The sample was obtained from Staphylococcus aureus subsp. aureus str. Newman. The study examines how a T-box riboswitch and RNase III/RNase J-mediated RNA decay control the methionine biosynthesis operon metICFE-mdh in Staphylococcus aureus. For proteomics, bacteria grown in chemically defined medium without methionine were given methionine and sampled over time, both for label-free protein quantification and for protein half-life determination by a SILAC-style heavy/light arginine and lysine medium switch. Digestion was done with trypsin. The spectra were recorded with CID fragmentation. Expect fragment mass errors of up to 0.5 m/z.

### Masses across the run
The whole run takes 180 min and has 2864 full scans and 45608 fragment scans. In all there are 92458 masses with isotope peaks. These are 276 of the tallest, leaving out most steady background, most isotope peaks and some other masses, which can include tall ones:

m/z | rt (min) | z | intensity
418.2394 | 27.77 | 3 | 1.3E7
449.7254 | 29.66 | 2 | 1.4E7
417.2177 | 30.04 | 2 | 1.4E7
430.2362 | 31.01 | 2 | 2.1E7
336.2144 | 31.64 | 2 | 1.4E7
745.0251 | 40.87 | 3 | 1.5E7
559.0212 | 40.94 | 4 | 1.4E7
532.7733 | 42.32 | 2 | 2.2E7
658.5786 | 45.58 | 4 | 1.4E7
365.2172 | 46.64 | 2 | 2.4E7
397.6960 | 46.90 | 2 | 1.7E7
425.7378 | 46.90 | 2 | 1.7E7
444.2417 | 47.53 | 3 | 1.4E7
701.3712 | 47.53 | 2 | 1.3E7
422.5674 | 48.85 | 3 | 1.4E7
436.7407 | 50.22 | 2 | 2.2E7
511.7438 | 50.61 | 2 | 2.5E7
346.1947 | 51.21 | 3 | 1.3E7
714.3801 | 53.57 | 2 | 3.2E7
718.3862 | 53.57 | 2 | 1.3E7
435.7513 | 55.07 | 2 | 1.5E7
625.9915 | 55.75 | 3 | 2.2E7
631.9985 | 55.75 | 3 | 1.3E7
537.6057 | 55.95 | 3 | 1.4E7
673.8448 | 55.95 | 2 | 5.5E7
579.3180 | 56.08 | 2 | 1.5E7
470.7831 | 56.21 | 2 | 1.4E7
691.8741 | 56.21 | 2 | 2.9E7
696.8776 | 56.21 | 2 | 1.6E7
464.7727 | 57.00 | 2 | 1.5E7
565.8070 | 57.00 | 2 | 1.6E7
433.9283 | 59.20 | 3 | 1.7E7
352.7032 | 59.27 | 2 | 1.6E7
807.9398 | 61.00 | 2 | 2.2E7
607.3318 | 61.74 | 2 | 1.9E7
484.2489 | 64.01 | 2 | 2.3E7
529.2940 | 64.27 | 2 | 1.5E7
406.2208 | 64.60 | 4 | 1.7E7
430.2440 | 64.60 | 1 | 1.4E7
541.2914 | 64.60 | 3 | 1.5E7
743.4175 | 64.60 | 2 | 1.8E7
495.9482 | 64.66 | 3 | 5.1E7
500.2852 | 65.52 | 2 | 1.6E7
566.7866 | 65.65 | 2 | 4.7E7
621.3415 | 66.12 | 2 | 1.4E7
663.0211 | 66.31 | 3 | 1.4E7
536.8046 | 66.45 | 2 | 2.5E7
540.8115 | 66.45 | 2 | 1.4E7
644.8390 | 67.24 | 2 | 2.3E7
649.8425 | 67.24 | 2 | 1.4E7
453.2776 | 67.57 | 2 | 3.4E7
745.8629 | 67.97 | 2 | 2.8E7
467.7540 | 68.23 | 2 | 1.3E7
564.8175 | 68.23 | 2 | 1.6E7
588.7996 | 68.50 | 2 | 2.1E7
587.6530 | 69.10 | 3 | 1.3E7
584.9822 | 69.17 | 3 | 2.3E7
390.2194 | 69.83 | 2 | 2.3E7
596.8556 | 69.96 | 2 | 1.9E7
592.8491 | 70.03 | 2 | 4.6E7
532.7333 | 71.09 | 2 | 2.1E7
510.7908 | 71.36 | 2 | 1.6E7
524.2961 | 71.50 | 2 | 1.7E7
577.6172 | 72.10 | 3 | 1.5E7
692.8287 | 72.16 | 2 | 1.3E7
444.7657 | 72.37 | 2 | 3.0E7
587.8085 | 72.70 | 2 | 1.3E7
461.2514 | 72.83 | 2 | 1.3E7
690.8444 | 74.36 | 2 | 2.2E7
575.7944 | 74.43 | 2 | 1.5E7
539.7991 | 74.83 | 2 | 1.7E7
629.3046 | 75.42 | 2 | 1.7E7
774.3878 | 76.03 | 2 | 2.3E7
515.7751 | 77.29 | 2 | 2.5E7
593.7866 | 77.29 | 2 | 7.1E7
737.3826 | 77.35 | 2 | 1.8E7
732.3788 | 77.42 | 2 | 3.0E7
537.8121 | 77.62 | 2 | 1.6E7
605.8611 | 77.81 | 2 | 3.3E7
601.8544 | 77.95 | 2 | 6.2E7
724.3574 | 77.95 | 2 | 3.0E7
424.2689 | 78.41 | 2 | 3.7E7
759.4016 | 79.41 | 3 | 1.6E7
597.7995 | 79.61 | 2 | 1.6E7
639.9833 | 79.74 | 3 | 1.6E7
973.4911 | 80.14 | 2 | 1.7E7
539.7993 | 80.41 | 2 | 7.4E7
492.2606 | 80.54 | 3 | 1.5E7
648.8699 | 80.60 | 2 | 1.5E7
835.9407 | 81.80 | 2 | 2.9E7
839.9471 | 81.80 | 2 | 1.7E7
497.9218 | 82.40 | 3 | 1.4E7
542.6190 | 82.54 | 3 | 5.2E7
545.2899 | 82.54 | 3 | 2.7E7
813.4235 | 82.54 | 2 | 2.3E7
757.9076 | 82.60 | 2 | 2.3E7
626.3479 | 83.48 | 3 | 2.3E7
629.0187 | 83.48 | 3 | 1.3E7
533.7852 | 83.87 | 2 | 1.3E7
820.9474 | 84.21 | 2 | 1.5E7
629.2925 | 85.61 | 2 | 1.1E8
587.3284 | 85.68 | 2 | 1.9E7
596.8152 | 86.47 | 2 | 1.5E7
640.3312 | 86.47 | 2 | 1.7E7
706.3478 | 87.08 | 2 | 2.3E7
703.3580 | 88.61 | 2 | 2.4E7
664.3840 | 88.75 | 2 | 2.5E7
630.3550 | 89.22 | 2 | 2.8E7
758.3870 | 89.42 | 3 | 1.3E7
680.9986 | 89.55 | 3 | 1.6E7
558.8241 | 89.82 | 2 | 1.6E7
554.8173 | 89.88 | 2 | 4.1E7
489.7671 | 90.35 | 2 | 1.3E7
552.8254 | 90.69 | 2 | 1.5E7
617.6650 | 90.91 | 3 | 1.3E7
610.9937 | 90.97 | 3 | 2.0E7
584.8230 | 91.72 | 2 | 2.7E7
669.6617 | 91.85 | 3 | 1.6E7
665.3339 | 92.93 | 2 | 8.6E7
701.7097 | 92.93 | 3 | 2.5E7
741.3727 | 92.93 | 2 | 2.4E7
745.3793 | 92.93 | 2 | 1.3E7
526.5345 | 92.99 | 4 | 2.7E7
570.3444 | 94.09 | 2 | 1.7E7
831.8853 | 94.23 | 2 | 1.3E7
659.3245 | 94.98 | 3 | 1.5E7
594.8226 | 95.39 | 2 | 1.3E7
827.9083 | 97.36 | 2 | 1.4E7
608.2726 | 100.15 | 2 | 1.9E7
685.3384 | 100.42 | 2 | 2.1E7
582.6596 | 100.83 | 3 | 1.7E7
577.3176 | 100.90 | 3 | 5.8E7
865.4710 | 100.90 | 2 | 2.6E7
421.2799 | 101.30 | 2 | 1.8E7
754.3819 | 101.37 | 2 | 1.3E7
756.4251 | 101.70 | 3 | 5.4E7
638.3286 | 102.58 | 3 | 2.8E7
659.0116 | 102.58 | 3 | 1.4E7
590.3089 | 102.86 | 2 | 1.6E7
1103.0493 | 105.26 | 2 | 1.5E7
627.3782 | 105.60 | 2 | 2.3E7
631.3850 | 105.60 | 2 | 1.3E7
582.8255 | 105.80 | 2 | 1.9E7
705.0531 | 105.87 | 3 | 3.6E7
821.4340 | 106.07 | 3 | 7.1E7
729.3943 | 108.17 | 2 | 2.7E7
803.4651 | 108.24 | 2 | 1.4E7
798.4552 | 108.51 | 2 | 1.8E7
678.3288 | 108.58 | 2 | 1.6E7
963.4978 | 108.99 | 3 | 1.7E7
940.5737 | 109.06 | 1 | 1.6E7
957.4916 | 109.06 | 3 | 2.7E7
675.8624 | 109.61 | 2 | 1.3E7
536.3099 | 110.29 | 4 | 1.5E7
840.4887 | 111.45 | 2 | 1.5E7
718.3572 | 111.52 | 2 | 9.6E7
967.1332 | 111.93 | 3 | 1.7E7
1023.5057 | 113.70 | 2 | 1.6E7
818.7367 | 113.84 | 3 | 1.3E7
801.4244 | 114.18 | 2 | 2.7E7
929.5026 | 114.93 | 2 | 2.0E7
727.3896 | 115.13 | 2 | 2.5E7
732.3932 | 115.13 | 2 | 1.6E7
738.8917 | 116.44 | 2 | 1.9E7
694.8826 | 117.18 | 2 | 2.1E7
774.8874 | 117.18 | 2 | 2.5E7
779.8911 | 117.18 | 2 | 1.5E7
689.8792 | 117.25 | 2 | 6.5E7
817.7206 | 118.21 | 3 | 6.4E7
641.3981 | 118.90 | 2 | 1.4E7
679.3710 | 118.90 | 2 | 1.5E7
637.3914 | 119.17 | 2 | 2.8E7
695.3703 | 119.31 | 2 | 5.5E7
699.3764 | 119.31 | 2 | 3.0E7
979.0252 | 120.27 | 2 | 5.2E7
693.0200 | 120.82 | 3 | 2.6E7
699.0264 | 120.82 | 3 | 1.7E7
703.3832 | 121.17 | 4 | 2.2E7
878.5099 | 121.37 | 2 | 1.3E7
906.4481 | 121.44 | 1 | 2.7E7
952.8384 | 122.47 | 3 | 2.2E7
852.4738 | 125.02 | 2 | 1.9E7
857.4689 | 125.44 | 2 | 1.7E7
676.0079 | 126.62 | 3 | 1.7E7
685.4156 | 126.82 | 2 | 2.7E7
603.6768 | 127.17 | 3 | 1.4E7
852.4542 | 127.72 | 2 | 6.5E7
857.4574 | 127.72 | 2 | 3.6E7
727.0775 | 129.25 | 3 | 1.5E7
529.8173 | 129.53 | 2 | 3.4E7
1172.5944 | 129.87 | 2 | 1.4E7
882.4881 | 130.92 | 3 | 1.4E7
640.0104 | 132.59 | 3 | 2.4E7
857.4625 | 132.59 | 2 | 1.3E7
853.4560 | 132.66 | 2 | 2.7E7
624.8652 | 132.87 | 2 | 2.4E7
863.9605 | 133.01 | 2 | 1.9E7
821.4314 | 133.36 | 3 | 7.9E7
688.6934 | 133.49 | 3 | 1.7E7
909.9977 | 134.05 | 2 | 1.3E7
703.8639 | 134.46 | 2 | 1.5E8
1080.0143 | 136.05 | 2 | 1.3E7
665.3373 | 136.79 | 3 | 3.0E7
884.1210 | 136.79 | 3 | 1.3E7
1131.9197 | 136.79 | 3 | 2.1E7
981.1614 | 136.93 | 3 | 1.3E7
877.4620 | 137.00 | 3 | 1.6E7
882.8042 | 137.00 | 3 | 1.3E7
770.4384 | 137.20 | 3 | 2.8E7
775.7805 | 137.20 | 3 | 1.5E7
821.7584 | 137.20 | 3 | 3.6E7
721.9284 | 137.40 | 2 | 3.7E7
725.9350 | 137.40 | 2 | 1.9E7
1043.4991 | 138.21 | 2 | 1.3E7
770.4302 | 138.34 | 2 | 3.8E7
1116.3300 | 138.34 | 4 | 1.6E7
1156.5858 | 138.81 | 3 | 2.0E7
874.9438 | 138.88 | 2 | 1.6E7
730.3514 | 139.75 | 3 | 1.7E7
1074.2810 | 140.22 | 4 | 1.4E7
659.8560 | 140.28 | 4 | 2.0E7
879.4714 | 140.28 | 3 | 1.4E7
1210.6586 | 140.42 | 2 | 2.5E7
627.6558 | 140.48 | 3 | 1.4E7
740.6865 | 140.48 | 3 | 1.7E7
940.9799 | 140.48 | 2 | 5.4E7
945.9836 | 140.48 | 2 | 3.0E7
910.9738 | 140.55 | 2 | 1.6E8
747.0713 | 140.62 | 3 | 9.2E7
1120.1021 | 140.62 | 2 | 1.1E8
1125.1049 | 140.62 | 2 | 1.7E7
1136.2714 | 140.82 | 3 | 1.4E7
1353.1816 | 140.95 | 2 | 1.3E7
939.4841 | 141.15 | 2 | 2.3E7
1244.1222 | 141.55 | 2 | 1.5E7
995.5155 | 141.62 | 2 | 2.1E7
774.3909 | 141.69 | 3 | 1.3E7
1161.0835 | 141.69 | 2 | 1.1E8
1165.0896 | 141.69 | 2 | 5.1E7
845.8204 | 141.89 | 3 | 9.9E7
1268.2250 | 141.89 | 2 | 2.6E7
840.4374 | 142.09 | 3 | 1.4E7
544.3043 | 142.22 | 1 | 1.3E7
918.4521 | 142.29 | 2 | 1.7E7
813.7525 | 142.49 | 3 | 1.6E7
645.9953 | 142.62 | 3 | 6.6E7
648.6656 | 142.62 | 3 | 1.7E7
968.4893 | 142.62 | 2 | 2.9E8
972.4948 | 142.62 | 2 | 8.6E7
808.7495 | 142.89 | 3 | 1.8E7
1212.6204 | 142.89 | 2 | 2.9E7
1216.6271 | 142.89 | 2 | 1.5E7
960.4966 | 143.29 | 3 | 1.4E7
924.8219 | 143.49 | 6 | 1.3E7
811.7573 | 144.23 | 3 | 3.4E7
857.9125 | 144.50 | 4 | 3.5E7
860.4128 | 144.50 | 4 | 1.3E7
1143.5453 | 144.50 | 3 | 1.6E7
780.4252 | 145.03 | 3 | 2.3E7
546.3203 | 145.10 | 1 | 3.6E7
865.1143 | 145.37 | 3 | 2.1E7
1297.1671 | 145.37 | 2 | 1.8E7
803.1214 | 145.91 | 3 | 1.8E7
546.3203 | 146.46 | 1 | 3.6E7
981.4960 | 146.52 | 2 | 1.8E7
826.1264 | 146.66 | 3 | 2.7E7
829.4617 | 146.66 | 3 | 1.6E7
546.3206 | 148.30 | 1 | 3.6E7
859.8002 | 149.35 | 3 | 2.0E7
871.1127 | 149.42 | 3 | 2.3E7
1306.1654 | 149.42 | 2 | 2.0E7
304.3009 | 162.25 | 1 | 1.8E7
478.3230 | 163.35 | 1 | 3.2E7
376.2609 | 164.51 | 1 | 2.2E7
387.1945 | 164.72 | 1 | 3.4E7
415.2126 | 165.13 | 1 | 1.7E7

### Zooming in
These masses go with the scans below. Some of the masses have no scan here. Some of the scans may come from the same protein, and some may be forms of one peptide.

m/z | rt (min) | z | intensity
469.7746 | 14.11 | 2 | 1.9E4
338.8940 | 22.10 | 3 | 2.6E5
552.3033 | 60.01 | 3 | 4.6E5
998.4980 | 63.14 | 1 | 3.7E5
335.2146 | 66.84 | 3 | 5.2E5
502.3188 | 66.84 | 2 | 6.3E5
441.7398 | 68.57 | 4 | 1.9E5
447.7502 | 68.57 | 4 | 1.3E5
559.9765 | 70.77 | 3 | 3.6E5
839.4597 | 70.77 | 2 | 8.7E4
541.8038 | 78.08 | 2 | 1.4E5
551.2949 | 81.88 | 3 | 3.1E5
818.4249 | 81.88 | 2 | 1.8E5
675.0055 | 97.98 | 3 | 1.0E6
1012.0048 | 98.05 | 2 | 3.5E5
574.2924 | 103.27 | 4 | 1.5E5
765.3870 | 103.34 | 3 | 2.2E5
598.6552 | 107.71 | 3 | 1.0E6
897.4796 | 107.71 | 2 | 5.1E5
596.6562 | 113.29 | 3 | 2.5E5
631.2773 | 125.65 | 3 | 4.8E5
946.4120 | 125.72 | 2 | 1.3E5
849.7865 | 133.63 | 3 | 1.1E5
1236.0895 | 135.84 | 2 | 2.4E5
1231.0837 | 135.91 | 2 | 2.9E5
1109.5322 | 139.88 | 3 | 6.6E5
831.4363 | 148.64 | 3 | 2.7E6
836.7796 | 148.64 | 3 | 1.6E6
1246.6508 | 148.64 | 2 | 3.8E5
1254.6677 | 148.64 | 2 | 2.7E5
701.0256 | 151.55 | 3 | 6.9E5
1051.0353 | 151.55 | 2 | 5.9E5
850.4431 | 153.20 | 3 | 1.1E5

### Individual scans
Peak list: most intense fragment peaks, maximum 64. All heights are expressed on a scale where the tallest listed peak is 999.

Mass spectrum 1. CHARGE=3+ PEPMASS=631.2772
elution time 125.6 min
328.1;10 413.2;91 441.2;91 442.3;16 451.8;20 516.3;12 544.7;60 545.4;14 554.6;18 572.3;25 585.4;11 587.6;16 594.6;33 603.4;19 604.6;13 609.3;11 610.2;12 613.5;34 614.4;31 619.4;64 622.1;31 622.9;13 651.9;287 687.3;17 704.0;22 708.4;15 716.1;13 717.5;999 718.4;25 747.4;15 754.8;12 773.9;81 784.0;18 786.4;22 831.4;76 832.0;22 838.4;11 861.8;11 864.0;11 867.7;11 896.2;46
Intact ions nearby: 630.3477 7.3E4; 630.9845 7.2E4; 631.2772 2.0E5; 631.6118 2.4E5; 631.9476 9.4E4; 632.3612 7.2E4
Candidate sequences:
1. ETDIMDVWFDSGSSHR[Label:13C(6)15N(4)] - probable
What each peak is: 441.2 b4-H2O | 442.3 b4-H2O isotope | 451.8 y8 2+ | 544.7 y9 2+ | 572.3 b5-H2O | 594.6 y10 2+ | 651.9 y11 2+ | 717.5 y12 2+ | 773.9 y13 2+ | 831.4 y14 2+

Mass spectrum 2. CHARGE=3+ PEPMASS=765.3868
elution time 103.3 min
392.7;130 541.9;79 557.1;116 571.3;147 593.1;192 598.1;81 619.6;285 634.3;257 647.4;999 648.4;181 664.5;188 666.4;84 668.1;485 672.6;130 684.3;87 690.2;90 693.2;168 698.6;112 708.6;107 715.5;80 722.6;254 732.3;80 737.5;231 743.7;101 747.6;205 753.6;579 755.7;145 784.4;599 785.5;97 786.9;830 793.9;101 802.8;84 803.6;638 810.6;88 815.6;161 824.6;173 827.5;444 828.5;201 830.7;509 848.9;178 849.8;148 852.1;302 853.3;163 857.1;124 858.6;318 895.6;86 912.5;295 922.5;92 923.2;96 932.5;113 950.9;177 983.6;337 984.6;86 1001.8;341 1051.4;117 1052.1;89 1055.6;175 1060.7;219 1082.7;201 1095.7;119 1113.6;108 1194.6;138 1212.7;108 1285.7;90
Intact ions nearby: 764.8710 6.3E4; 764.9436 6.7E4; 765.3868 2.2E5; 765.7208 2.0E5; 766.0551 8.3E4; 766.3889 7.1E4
Candidate sequences:
1. EYTGKELEYVVAQHPFLDR - confident
What each peak is: 541.9 y9 2+ | 598.1 b10-H2O 2+ | 647.4 y5 | 648.4 y5 isotope | 668.1 y17 3+ | 722.6 y18 3+ | 737.5 y12 2+ | 784.4 y6 | 785.5 y6 isotope | 793.9 y13 2+ | 815.6 b14-H2O 2+ | 824.6 b14 2+ | 858.6 y14 2+ | 912.5 y7 | 922.5 y15 2+ or a8 | 932.5 b8-H2O | 983.6 y8 | 984.6 y8 isotope | 1001.8 y17 2+ | 1060.7 b18 2+ | 1082.7 y9 | 1113.6 b9 | 1212.7 b10

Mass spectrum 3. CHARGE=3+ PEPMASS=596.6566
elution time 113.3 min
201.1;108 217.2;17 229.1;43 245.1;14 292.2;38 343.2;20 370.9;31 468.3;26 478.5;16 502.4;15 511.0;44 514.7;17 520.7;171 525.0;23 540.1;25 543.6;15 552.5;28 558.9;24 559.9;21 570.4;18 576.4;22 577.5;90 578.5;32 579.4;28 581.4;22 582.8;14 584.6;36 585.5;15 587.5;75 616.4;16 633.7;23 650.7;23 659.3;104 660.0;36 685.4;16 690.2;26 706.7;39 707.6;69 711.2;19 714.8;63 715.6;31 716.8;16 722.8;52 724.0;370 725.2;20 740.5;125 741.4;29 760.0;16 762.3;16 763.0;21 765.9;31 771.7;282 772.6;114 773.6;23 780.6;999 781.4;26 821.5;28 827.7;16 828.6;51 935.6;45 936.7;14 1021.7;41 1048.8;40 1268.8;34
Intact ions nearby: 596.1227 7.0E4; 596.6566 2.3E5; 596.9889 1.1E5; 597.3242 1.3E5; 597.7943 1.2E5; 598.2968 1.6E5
Candidate sequences:
1. DIIEDVNK[Label:13C(6)15N(2)]IYGLDHK[Label:13C(6)15N(2)] - confident
What each peak is: 201.1 a2 | 229.1 b2 | 292.2 y2 | 370.9 y6 2+ | 468.3 b8 2+ | 520.7 y4 or y13 3+ | 525.0 b9 2+ | 577.5 y5 | 578.5 y5 isotope | 659.3 y11 2+ | 724.0 y12 2+ | 740.5 y6 | 741.4 y6 isotope | 771.7 y13-H2O 2+ | 780.6 y13 2+ | 935.6 b8 | 936.7 b8 isotope | 1048.8 b9 | 1268.8 b11

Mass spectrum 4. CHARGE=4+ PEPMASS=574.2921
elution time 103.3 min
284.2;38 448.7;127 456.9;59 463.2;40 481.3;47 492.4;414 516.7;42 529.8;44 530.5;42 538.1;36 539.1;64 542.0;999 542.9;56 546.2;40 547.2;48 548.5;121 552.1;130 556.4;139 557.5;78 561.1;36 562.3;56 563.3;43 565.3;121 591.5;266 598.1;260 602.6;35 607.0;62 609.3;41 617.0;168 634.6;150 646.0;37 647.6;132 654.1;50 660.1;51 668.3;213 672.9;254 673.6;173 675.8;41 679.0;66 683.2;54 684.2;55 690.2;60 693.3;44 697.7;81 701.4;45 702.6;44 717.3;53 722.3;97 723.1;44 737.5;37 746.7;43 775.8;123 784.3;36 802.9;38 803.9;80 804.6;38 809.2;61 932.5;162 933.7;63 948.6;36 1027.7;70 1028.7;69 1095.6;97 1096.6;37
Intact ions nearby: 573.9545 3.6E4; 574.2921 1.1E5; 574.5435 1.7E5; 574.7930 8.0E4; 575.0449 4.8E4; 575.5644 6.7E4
The same neutral mass as scan 2, at another charge and at about the same time. Shared peaks include scan 2's y6, y9 2+, y12 2+ and y17 3+.
Candidate sequences:
1. EYTGKELEYVVAQHPFLDR - confident
What each peak is: 492.4 y8 2+ or y12 3+ | 542.0 y9 2+ | 548.5 b9-H2O 2+ | 591.5 y10 2+ | 598.1 b10-H2O 2+ | 607.0 b10 2+ | 634.6 y16 3+ | 647.6 b11-H2O 2+ or y5 | 668.3 y17 3+ | 672.9 y11 2+ | 737.5 y12 2+ | 784.3 y6 | 932.5 b8-H2O | 933.7 b8-H2O isotope

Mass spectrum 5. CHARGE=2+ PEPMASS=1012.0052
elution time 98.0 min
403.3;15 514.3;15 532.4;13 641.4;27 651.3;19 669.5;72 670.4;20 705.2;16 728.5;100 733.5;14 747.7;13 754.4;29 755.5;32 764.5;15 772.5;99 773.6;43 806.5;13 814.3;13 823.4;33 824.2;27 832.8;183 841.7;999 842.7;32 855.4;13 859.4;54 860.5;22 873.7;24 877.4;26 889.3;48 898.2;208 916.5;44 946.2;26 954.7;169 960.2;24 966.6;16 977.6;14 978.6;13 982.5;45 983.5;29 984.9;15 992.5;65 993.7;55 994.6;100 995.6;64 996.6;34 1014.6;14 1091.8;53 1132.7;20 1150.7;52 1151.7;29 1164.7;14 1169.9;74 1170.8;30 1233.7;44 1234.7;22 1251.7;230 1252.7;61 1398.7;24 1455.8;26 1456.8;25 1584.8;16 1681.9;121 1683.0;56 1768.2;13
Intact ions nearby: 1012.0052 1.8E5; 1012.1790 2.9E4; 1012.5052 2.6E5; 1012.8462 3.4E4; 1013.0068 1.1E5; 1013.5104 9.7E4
Candidate sequences:
1. DLLPEGFTHPGSPNGTFTK[Label:13C(6)15N(2)] - confident
What each peak is: 403.3 y3 | 728.5 y14 2+ | 755.5 y7-NH3 | 772.5 y7 or b7 | 832.8 y16-H2O 2+ | 841.7 y16 2+ | 859.4 y8 | 860.5 y8 isotope | 873.7 b8 | 898.2 y17 2+ | 916.5 y9 | 954.7 y18 2+ | 982.5 a9 | 992.5 b9-H2O | 1132.7 y11-H2O | 1150.7 y11 | 1151.7 y11 isotope | 1164.7 b11 | 1251.7 y12 or b12 | 1398.7 y13 | 1455.8 y14 | 1456.8 y14 isotope | 1681.9 y16 | 1683.0 y16 isotope

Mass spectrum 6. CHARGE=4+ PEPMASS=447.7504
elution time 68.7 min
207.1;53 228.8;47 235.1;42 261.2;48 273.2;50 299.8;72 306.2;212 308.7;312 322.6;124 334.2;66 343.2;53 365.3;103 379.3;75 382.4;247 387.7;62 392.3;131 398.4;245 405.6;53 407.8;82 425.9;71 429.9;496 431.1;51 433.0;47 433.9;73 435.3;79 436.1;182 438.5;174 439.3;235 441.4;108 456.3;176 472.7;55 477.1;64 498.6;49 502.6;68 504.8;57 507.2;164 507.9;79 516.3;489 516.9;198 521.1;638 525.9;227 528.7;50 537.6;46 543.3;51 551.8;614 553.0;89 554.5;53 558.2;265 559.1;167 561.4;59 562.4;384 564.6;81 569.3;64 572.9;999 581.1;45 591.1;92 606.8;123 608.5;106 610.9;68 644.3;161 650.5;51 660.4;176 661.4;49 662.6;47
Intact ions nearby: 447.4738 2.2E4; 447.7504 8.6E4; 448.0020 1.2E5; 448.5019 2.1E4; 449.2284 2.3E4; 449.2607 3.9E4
Candidate sequences:
1. C[Carbamidomethyl]K[Label:13C(6)15N(2)]EFALEQIELQK[Label:13C(6)15N(2)]K[Label:13C(6)15N(2)] - probable
What each peak is: 382.4 y9 3+ | 516.3 y8 2+ | 572.9 y9 2+ | 608.5 y10 2+ | 644.3 b5

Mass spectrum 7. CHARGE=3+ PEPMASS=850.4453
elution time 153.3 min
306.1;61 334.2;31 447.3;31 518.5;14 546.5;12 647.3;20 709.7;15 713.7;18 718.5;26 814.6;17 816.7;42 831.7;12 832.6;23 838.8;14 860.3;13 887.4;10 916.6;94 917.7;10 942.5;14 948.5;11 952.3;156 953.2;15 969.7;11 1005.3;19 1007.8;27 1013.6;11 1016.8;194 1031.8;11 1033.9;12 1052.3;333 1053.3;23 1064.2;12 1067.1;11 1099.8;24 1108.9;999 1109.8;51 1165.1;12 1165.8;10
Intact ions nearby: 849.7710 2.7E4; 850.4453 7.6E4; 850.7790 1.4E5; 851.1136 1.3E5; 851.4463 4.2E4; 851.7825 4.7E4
Candidate sequences:
1. [Carbamidomethyl]-YIIAEALSDAVAEALDWDKASIK - possible
What each peak is: 306.1 a2 | 334.2 b2 | 447.3 b3 | 718.5 b6 | 816.7 y15 2+ | 916.6 y17 2+ | 952.3 y18 2+ | 1007.8 y19-H2O 2+ | 1016.8 y19 2+ | 1052.3 y20 2+ | 1099.8 y21-H2O 2+ | 1108.9 y21 2+

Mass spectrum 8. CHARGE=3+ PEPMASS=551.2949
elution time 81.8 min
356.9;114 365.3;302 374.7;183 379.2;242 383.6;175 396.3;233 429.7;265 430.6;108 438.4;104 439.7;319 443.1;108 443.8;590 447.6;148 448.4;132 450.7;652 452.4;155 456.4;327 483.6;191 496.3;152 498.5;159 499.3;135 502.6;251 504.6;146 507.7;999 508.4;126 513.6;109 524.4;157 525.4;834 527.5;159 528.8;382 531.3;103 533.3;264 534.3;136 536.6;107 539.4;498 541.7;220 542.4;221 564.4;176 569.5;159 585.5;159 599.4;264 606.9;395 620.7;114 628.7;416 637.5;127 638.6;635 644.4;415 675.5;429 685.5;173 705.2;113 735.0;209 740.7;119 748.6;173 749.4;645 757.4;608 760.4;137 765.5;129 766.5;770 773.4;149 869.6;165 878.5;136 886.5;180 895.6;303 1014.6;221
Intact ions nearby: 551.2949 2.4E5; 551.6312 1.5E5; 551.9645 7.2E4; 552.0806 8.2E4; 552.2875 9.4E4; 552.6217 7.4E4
Candidate sequences:
1. C[Carbamidomethyl]K[Label:13C(6)15N(2)]EFALEQIELQK[Label:13C(6)15N(2)] - confident
What each peak is: 396.3 y3 | 443.8 b7 2+ | 507.7 b8 2+ | 525.4 y4 | 564.4 b9 2+ | 628.7 b10 2+ | 638.6 y5 | 644.4 b5 | 685.5 b11 2+ | 749.4 b12 2+ | 757.4 b6 | 766.5 y6 | 886.5 b7 | 895.6 y7 | 1014.6 b8

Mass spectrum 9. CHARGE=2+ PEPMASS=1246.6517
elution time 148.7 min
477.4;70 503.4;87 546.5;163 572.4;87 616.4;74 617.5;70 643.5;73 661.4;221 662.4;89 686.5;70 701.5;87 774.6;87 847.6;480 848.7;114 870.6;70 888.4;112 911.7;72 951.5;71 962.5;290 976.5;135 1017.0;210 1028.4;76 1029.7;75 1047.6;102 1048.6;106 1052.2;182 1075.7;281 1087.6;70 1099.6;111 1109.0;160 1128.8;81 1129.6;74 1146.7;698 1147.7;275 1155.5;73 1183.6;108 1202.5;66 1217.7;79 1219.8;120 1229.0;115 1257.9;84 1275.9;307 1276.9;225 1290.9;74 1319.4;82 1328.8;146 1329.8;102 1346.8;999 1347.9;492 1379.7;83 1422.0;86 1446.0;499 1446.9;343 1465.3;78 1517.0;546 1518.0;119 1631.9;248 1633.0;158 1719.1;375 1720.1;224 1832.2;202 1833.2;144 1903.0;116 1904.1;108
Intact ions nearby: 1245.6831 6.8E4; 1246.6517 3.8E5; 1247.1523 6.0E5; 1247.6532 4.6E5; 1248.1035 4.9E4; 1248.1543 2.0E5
Candidate sequences:
1. YIIAEALSDAVAEALDWDKASIK - confident
What each peak is: 546.5 y5 | 572.4 b5-H2O | 661.4 b6 or y6 | 774.6 b7 | 847.6 y7 | 848.7 y7 isotope | 962.5 y8 | 976.5 b9 | 1017.0 y19 2+ | 1029.7 b10-H2O | 1047.6 b10 | 1052.2 y20 2+ | 1075.7 y9 | 1109.0 y21 2+ | 1128.8 b11-H2O or y10-H2O | 1146.7 y10 or b11 | 1217.7 b12 | 1257.9 y11-H2O | 1275.9 y11 | 1276.9 y11 isotope | 1328.8 b13-H2O or y12-H2O | 1346.8 y12 | 1347.9 y12 isotope | 1446.0 y13 | 1446.9 y13 isotope | 1517.0 y14 | 1518.0 y14 isotope | 1631.9 y15 | 1633.0 y15 isotope | 1719.1 y16 | 1720.1 y16 isotope | 1832.2 y17 or b17 | 1903.0 y18 | 1904.1 y18 isotope

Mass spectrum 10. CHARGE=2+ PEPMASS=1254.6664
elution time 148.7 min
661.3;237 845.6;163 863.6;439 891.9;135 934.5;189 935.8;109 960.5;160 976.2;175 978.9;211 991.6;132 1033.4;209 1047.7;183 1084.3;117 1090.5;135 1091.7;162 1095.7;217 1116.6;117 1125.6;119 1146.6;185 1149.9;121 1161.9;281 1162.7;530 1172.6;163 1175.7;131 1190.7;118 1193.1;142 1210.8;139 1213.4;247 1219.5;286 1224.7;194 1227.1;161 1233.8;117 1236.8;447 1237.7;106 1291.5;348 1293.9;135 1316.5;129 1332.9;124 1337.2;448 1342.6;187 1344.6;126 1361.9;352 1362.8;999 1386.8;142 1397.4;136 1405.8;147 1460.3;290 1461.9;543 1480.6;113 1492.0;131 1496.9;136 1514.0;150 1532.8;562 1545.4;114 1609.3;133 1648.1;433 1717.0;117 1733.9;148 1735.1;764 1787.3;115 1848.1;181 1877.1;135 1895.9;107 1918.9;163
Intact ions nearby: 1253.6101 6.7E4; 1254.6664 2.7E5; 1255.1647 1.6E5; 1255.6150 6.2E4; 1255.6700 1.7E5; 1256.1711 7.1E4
Against scan 9, this peptide measures about 16.03 Da heavier. Shared peaks include scan 9's b10. Shifted by that mass: that scan's y7 to 863.6, y9 to 1091.7, y11 to 1291.5, y12 to 1362.8, y13 to 1461.9.
Candidate sequences:
1. YIIAEALSDAVAEALDWDK[Label:13C(6)15N(2)]ASIK[Label:13C(6)15N(2)] - confident
What each peak is: 661.3 b6 | 845.6 y7-H2O | 863.6 y7 | 1047.7 b10 | 1091.7 y9 | 1116.6 y21 2+ | 1146.6 b11 | 1162.7 y10 | 1291.5 y11 | 1362.8 y12 | 1461.9 y13 | 1532.8 y14 | 1648.1 y15 | 1717.0 y16-H2O | 1735.1 y16 | 1848.1 y17 | 1918.9 y18

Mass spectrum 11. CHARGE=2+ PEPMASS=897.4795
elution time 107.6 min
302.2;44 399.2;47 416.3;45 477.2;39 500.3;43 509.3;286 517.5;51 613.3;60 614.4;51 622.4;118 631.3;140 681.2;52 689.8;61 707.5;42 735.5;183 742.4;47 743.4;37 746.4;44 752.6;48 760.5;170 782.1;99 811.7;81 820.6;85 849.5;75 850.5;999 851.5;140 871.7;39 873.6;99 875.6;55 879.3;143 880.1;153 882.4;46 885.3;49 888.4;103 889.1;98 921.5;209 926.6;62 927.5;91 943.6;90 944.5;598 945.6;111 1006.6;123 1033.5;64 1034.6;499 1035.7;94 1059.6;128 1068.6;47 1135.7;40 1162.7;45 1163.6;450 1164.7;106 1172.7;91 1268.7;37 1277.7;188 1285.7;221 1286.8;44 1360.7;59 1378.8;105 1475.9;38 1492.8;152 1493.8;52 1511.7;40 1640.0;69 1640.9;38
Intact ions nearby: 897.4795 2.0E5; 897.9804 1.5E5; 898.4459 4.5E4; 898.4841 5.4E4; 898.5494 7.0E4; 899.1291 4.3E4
Candidate sequences:
1. VR[Label:13C(6)15N(4)]QDILDAIENTNFK[Label:13C(6)15N(2)] - confident
What each peak is: 302.2 y2 | 399.2 y3-NH3 | 416.3 y3 | 500.3 y4-NH3 | 509.3 b4 | 517.5 y4 | 613.3 y5-H2O | 622.4 b5 | 631.3 y5 | 707.5 a6 | 735.5 b6 | 742.4 y6-H2O | 760.5 y6 | 820.6 b14 2+ | 850.5 b7 | 851.5 b7 isotope | 873.6 y7 | 888.4 precursor-H2O 2+ | 921.5 b8 | 926.6 y8-H2O | 927.5 y8-NH3 | 944.5 y8 | 945.6 y8 isotope | 1006.6 a9 | 1034.6 b9 | 1035.7 b9 isotope | 1059.6 y9 | 1135.7 a10 | 1163.6 b10 | 1164.7 b10 isotope | 1172.7 y10 | 1268.7 y11-NH3 | 1277.7 b11 | 1285.7 y11 | 1286.8 y11 isotope | 1360.7 b12-H2O | 1378.8 b12 | 1475.9 b13-NH3 | 1492.8 b13 | 1493.8 b13 isotope | 1511.7 y13-NH3 | 1640.0 b14 | 1640.9 b14 isotope

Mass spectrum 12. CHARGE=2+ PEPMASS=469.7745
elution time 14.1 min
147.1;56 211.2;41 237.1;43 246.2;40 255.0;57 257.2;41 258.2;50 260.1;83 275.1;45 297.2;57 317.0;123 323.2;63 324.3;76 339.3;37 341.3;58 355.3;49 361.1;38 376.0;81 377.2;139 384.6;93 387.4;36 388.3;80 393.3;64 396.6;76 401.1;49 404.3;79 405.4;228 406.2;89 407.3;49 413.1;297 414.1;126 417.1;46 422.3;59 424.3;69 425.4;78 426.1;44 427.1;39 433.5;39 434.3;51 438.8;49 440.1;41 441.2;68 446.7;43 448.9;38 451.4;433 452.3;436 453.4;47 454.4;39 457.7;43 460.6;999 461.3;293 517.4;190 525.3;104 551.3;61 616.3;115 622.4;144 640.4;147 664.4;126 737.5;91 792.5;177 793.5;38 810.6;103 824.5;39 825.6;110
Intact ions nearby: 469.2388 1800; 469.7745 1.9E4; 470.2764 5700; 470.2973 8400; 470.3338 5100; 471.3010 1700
Candidate sequences:
1. IGKDHIQK - confident
What each peak is: 147.1 y1 | 257.2 y2-H2O | 258.2 y2-NH3 | 275.1 y2 | 388.3 y3 | 460.6 precursor-H2O 2+ | 525.3 y4 | 551.3 b5 | 622.4 y5-H2O | 640.4 y5 | 664.4 b6 | 792.5 b7 | 793.5 b7 isotope | 825.6 y7

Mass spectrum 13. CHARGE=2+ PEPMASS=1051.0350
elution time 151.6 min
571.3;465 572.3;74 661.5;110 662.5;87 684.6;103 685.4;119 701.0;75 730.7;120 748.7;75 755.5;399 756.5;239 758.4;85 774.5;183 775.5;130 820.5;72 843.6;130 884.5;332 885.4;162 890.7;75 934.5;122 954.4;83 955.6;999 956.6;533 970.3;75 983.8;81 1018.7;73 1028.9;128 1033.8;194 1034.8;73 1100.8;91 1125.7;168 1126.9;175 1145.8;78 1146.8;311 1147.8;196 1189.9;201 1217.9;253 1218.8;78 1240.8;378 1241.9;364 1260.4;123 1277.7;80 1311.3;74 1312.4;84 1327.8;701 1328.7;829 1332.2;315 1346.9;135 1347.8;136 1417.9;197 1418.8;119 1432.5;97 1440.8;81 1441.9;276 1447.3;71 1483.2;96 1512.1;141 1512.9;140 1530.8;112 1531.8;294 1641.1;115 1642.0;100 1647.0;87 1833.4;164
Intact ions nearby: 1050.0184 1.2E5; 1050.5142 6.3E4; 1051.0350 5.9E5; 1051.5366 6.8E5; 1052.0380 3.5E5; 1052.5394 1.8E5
Relative to scan 10, the neutral mass is about 407.26 Da lighter. Recurring here: scan 10's b6 and b11. Moved by the same mass: scan 10's y9 to 684.6 (y5 here), y10 to 755.5 (y6 here), y11 to 884.5 (y7 here), y12 to 955.6 (y8 here), y14 to 1125.7 (y10 here).
Candidate sequences:
1. YIIAEALSDAVAEALDWDK[Label:13C(6)15N(2)] - confident
What each peak is: 571.3 y4 | 661.5 b6 | 684.6 y5 | 755.5 y6 | 774.5 b7 | 843.6 b8-H2O | 884.5 y7 | 885.4 y7 isotope | 955.6 y8 | 956.6 y8 isotope | 1125.7 y10 | 1146.8 b11 | 1147.8 b11 isotope | 1217.9 b12 | 1218.8 b12 isotope | 1240.8 y11 | 1241.9 y11 isotope | 1327.8 y12 | 1328.7 b13-H2O | 1346.9 b13 | 1347.8 b13 isotope | 1417.9 b14 | 1418.8 b14 isotope | 1440.8 y13 | 1512.1 y14 | 1530.8 b15 | 1641.1 y15 | 1642.0 y15 isotope

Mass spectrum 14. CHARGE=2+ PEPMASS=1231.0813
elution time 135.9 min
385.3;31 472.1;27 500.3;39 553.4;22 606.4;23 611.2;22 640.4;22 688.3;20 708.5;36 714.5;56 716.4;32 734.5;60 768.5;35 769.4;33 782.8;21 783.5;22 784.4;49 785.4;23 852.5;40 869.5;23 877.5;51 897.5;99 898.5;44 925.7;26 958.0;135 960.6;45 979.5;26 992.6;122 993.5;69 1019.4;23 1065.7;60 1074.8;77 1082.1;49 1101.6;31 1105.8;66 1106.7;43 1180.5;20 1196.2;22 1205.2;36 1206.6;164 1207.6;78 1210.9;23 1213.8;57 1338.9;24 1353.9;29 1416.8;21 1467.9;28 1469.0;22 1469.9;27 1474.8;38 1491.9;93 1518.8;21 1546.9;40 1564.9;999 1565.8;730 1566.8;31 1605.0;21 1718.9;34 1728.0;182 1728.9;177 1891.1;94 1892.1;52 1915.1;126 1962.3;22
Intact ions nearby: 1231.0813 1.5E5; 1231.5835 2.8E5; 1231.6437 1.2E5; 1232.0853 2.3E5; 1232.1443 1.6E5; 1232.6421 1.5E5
Candidate sequences:
1. EAIQEYYPNFTLDYDVDPIR - confident
What each peak is: 385.3 y3 | 500.3 y4 | 553.4 b5-H2O | 714.5 y6 | 716.4 b6-H2O | 734.5 b6 | 869.5 a7 | 877.5 y7 | 897.5 b7 | 898.5 b7 isotope | 992.6 y8 | 993.5 y8 isotope | 1074.8 y17 2+ | 1105.8 y9 | 1106.7 y9 isotope | 1206.6 y10 | 1207.6 y10 isotope | 1353.9 y11 | 1467.9 y12 | 1469.0 y12 isotope | 1469.9 b12 | 1546.9 y13-H2O | 1564.9 y13 | 1565.8 y13 isotope | 1728.0 y14 | 1728.9 y14 isotope | 1891.1 y15 | 1892.1 y15 isotope

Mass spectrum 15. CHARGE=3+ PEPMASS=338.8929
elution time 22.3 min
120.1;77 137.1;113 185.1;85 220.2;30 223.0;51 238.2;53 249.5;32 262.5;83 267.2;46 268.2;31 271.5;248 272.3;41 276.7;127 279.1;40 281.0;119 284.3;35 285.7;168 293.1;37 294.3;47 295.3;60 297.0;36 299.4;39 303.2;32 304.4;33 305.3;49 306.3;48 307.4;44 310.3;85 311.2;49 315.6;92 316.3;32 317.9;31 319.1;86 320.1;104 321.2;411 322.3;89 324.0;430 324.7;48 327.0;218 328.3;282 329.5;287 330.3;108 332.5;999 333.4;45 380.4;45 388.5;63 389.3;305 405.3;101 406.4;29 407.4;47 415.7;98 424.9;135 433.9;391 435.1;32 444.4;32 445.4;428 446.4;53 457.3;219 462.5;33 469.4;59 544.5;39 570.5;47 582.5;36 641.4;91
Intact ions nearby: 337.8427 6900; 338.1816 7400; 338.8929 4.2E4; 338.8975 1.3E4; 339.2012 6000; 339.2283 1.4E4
Candidate sequences:
1. TK[Label:13C(6)15N(2)]K[Label:13C(6)15N(2)]PVIFR[Label:13C(6)15N(4)] - confident
What each peak is: 120.1 F immonium | 185.1 y1 | 220.2 b2-H2O | 238.2 b2 | 276.7 b5-H2O 2+ | 285.7 b5 2+ | 321.2 y5 2+ | 332.5 y2 | 389.3 y6 2+ | 415.7 b7 2+ | 445.4 y3 | 446.4 y3 isotope | 457.3 y7 2+ | 544.5 y4 | 570.5 b5 | 641.4 y5

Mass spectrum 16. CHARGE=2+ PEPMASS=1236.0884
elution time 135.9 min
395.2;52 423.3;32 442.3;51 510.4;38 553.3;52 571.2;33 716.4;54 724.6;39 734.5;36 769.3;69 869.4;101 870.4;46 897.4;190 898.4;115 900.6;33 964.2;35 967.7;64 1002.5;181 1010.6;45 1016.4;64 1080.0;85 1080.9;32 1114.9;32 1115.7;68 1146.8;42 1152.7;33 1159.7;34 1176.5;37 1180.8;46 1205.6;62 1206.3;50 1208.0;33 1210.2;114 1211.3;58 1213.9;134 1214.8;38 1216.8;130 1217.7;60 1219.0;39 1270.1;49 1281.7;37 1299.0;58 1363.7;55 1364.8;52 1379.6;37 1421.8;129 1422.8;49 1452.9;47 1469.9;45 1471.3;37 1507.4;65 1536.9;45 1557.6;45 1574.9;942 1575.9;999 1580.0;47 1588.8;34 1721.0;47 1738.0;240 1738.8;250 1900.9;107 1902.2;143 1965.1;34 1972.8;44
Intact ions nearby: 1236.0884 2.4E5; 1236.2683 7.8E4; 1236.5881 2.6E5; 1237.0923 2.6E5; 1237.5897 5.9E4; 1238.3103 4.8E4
Compared with scan 14, this peptide measures about 10.01 Da heavier. The peaks in common include that scan's b6, b7 and b12. Shifted by that mass: scan 14's y3 to 395.2, y4 to 510.4, y6 to 724.6, y8 to 1002.5, y9 to 1115.7.
Candidate sequences:
1. EAIQEYYPNFTLDYDVDPIR[Label:13C(6)15N(4)] - confident
What each peak is: 395.2 y3 | 442.3 b4 | 510.4 y4 | 553.3 b5-H2O | 571.2 b5 | 716.4 b6-H2O | 724.6 y6 | 734.5 b6 | 897.4 b7 | 898.4 b7 isotope | 1002.5 y8 | 1115.7 y9 | 1216.8 y10 | 1217.7 y10 isotope | 1363.7 y11 | 1364.8 y11 isotope | 1469.9 b12 | 1574.9 y13 | 1575.9 y13 isotope | 1721.0 y14-NH3 | 1738.0 y14 | 1738.8 y14 isotope | 1900.9 y15

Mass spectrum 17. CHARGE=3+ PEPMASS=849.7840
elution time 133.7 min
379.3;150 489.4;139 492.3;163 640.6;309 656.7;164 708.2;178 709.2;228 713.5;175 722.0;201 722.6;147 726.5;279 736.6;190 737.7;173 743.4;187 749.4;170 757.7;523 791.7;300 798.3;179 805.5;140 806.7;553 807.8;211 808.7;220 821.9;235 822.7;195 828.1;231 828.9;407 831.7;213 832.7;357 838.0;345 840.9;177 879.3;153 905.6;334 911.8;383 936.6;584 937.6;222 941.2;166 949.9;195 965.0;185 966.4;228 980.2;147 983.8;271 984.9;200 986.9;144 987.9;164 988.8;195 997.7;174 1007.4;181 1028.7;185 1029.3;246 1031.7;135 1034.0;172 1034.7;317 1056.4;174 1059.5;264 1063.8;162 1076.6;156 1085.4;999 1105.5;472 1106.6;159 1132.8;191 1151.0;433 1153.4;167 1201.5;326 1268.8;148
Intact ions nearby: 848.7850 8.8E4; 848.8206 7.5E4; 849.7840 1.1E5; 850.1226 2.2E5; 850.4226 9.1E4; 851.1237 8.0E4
Candidate sequences:
1. QRVWGVPLPVFYAENGEIIMTK - confident
What each peak is: 379.3 y3 | 492.3 y4 | 640.6 b11 2+ | 722.0 b12 2+ | 726.5 b6 | 757.7 b13 2+ | 791.7 y7 | 805.5 b7-H2O | 806.7 y14 2+ | 879.3 b15 2+ | 905.6 y8 | 911.8 y16 2+ | 936.6 b8 | 937.6 b8 isotope | 1028.7 b18 2+ | 1034.7 y9 | 1085.4 b19 2+ | 1105.5 y10 | 1106.6 y10 isotope | 1132.8 b10 | 1151.0 b20 2+ | 1201.5 b21 2+ | 1268.8 y11

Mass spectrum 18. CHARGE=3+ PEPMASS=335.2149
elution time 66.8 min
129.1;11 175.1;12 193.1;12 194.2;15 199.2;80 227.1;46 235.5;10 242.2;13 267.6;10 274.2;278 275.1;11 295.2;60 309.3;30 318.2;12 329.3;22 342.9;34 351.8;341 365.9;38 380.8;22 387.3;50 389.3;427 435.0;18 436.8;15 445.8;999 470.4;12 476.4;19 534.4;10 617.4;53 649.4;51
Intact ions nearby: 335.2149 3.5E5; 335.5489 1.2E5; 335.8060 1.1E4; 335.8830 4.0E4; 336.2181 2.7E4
Candidate sequences:
1. ILKDFIVR - confident
What each peak is: 199.2 a2 | 274.2 y2 | 309.3 b5 2+ | 329.3 precursor-H2O 3+ | 365.9 b6 2+ | 387.3 y3 | 389.3 y6 2+ | 445.8 y7 2+ | 534.4 y4 | 617.4 b5 | 649.4 y5

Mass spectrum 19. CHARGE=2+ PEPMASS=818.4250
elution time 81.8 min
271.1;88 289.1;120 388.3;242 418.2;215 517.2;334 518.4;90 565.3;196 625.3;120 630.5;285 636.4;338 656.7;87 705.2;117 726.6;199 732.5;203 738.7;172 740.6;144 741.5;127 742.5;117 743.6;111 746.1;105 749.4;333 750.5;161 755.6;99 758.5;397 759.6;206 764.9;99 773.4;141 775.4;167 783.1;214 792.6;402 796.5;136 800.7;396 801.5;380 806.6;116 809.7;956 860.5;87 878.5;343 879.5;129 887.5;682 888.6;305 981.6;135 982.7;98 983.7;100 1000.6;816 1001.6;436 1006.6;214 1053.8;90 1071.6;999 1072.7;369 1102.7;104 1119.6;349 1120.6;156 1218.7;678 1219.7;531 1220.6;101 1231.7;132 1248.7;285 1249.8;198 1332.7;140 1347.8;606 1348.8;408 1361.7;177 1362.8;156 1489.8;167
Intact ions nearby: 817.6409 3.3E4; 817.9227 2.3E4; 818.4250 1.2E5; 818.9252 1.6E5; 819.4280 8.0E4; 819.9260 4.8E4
Candidate sequences:
1. C[Carbamidomethyl]KEFALEQIELQK - confident
What each peak is: 271.1 b2-H2O | 289.1 b2 | 388.3 y3 | 418.2 b3 | 517.2 y4 | 518.4 y4 isotope | 565.3 b4 | 630.5 y5 | 636.4 b5 | 738.7 y12 2+ | 749.4 b6 | 750.5 b6 isotope | 758.5 y6 | 759.6 y6 isotope | 809.7 precursor-H2O 2+ | 860.5 b7-H2O | 878.5 b7 | 879.5 b7 isotope | 887.5 y7 | 888.6 y7 isotope | 1000.6 y8 | 1001.6 y8 isotope | 1006.6 b8 | 1071.6 y9 | 1072.7 y9 isotope | 1119.6 b9 | 1120.6 b9 isotope | 1218.7 y10 | 1219.7 y10 isotope | 1231.7 b10-NH3 | 1248.7 b10 | 1249.8 b10 isotope | 1347.8 y11 | 1348.8 y11 isotope | 1361.7 b11 | 1362.8 b11 isotope | 1489.8 b12

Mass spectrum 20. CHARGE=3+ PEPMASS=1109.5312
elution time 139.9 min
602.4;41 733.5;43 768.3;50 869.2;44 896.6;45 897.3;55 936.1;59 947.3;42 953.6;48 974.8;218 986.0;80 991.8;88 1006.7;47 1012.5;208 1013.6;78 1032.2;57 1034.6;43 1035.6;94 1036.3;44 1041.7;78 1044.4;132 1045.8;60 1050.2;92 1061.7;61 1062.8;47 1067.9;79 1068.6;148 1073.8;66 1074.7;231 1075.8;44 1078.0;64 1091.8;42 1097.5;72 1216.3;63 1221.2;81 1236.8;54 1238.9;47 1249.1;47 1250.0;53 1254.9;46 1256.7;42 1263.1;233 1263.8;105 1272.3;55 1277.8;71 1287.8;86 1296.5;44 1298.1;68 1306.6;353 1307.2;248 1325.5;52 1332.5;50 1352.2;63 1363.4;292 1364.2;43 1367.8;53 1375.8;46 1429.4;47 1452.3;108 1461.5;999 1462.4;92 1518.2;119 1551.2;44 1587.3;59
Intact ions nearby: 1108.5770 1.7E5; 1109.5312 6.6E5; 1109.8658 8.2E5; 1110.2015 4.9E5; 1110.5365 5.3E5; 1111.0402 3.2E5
Candidate sequences:
1. YELPVISPIDDK[Label:13C(6)15N(2)]GVFTEEGGQFEGMFYDK[Label:13C(6)15N(2)] - probable
What each peak is: 602.4 b5 | 768.3 y6 | 897.3 y7 | 974.8 y17 2+ or y26 3+ | 1044.4 y8 | 1263.1 y22 2+ | 1306.6 y23 2+ | 1363.4 y24 2+ | 1452.3 y26-H2O 2+ | 1461.5 y26 2+ | 1518.2 y27 2+

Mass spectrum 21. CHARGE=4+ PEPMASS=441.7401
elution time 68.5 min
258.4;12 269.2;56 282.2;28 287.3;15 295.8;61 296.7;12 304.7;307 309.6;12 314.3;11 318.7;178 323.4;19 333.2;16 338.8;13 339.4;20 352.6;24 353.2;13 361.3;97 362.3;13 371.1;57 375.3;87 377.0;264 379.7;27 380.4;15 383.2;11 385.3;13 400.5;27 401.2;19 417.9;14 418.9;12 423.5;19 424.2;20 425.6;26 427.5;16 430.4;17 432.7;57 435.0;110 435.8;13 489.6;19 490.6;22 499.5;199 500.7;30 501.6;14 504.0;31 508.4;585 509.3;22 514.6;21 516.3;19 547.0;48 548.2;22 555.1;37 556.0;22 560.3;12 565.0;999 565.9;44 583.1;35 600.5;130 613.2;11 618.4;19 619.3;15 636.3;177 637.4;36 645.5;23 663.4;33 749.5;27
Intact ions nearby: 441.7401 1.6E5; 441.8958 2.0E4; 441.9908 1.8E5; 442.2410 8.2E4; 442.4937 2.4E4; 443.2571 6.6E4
Relative to scan 19, the neutral mass is about 128.10 Da heavier. Recurring here: that scan's b5 and b6. Moved by the same mass: that scan's y4 to 645.5 (y5 here).
Candidate sequences:
1. C[Carbamidomethyl]KEFALEQIELQKK - confident
What each peak is: 318.7 b5 2+ | 375.3 b6 2+ | 377.0 y9 3+ | 435.0 y7-H2O 2+ | 499.5 y8-H2O 2+ or y4-NH3 | 504.0 b8 2+ | 508.4 y8 2+ | 548.2 b4-NH3 | 565.0 y9 2+ | 600.5 y10 2+ | 636.3 b5 | 637.4 b5 isotope | 645.5 y5 | 749.5 b6

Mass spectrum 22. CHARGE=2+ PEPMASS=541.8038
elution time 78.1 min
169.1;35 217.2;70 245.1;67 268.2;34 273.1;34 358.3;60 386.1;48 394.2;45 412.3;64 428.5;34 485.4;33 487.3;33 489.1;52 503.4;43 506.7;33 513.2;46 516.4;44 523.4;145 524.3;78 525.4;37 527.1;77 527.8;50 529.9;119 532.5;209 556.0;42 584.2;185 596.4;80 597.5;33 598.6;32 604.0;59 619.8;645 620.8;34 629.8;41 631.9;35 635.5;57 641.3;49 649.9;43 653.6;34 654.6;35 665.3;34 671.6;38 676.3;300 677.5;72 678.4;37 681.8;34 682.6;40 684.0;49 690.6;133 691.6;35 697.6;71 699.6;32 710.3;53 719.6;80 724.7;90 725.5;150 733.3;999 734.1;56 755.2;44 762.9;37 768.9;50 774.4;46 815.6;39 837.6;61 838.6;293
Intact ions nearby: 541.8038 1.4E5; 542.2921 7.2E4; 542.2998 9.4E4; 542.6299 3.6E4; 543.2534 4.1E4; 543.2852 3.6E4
Candidate sequences:
1. LMLEAIEQK[Label:13C(6)15N(2)] - confident
What each peak is: 217.2 a2 | 245.1 b2 | 358.3 b3 | 412.3 y3 | 487.3 b4 | 532.5 precursor-H2O 2+ | 596.4 y5 | 597.5 y5 isotope | 671.6 b6 | 725.5 y6 | 838.6 y7

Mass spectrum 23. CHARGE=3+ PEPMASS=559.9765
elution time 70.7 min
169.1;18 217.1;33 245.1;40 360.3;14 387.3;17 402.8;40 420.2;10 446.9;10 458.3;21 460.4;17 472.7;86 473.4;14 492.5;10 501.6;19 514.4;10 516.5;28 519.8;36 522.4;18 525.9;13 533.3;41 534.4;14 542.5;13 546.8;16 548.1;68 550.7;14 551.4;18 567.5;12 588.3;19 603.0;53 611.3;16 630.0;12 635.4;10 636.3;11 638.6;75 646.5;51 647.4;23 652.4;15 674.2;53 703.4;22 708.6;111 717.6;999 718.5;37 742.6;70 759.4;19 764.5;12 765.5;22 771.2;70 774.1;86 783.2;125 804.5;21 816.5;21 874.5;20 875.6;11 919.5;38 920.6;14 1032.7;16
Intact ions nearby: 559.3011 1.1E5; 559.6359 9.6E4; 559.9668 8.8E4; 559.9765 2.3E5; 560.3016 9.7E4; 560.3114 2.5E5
Candidate sequences:
1. IMSAAAIQGSQFIGKR - confident
What each peak is: 217.1 a2 | 245.1 b2 | 472.7 y14-H2O 3+ | 603.0 y11 2+ | 638.6 y12 2+ | 674.2 y13 2+ | 708.6 y14-H2O 2+ | 717.6 y14 2+ | 774.1 y15-H2O 2+ | 783.2 y15 2+

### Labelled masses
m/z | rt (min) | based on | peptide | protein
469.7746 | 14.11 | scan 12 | IGKDHIQK | Uncharacterized protein (A0A0H3KFN5)
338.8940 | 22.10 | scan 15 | TK[Label:13C(6)15N(2)]K[Label:13C(6)15N(2)]PVIFR[Label:13C(6)15N(4)] | ileS
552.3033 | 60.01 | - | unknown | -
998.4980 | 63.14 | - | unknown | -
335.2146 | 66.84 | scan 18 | ILKDFIVR | ileS
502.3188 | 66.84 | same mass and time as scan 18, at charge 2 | ILKDFIVR | ileS
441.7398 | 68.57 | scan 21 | C[Carbamidomethyl]KEFALEQIELQKK | ileS
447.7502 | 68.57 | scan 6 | C[Carbamidomethyl]K[Label:13C(6)15N(2)]EFALEQIELQK[Label:13C(6)15N(2)]K[Label:13C(6)15N(2)] | ileS
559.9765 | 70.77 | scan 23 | IMSAAAIQGSQFIGKR | Uncharacterized protein (A0A0H3KFN5)
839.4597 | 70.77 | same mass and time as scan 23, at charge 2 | IMSAAAIQGSQFIGKR | Uncharacterized protein (A0A0H3KFN5)
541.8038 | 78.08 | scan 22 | LMLEAIEQK[Label:13C(6)15N(2)] | SAV0553
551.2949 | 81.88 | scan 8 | C[Carbamidomethyl]K[Label:13C(6)15N(2)]EFALEQIELQK[Label:13C(6)15N(2)] | ileS
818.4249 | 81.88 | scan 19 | C[Carbamidomethyl]KEFALEQIELQK | ileS
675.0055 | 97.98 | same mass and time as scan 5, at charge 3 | DLLPEGFTHPGSPNGTFTK[Label:13C(6)15N(2)] | ileS
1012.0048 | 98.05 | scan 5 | DLLPEGFTHPGSPNGTFTK[Label:13C(6)15N(2)] | ileS
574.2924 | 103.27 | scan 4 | EYTGKELEYVVAQHPFLDR | ileS
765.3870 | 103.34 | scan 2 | EYTGKELEYVVAQHPFLDR | ileS
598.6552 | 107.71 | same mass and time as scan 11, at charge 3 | VR[Label:13C(6)15N(4)]QDILDAIENTNFK[Label:13C(6)15N(2)] | ileS
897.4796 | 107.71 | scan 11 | VR[Label:13C(6)15N(4)]QDILDAIENTNFK[Label:13C(6)15N(2)] | ileS
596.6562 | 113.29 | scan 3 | DIIEDVNK[Label:13C(6)15N(2)]IYGLDHK[Label:13C(6)15N(2)] | Uncharacterized protein (A0A0H3KFN5)
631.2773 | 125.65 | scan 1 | ETDIMDVWFDSGSSHR[Label:13C(6)15N(4)] | ileS
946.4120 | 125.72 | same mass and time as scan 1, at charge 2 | ETDIMDVWFDSGSSHR[Label:13C(6)15N(4)] | ileS
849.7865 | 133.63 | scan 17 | QRVWGVPLPVFYAENGEIIMTK | ileS
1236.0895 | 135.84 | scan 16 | EAIQEYYPNFTLDYDVDPIR[Label:13C(6)15N(4)] | SAV0553
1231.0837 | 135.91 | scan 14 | EAIQEYYPNFTLDYDVDPIR | SAV0553
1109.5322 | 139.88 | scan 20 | YELPVISPIDDK[Label:13C(6)15N(2)]GVFTEEGGQFEGMFYDK[Label:13C(6)15N(2)] | ileS
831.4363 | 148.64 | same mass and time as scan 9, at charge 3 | YIIAEALSDAVAEALDWDKASIK | ileS
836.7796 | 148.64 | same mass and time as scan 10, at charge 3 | YIIAEALSDAVAEALDWDK[Label:13C(6)15N(2)]ASIK[Label:13C(6)15N(2)] | ileS
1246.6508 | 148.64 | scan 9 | YIIAEALSDAVAEALDWDKASIK | ileS
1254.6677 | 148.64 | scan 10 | YIIAEALSDAVAEALDWDK[Label:13C(6)15N(2)]ASIK[Label:13C(6)15N(2)] | ileS
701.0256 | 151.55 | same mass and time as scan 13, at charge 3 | YIIAEALSDAVAEALDWDK[Label:13C(6)15N(2)] | ileS
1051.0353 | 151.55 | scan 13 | YIIAEALSDAVAEALDWDK[Label:13C(6)15N(2)] | ileS
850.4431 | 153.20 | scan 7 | [Carbamidomethyl]-YIIAEALSDAVAEALDWDKASIK (only a guess) | ileS, if the peptide is right

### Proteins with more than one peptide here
- Scans 1, 2, 4, 5, 6, 8, 9, 10, 11, 13, 15, 17, 18, 19, 20 and 21: 12 peptides of Isoleucine--tRNA ligase (ileS, A6QG93). These scans cover residues 72-79, 124-137, 261-283, 287-305, 341-369, 400-407, 419-433, 456-477 and 502-536 of its 917 residues. Scan 7 may belong here too.
- Scans 3, 12 and 23: 3 peptides of Uncharacterized protein (NWMN_0948, A0A0H3KFN5). These scans cover residues 78-92, 105-120 and 164-171 of its 180 residues.
- Scans 14, 16 and 22: 2 peptides of Uncharacterized epimerase/dehydratase SAV0553 (SAV0553, Q99W56). These scans cover residues 253-272 and 306-314 of its 321 residues.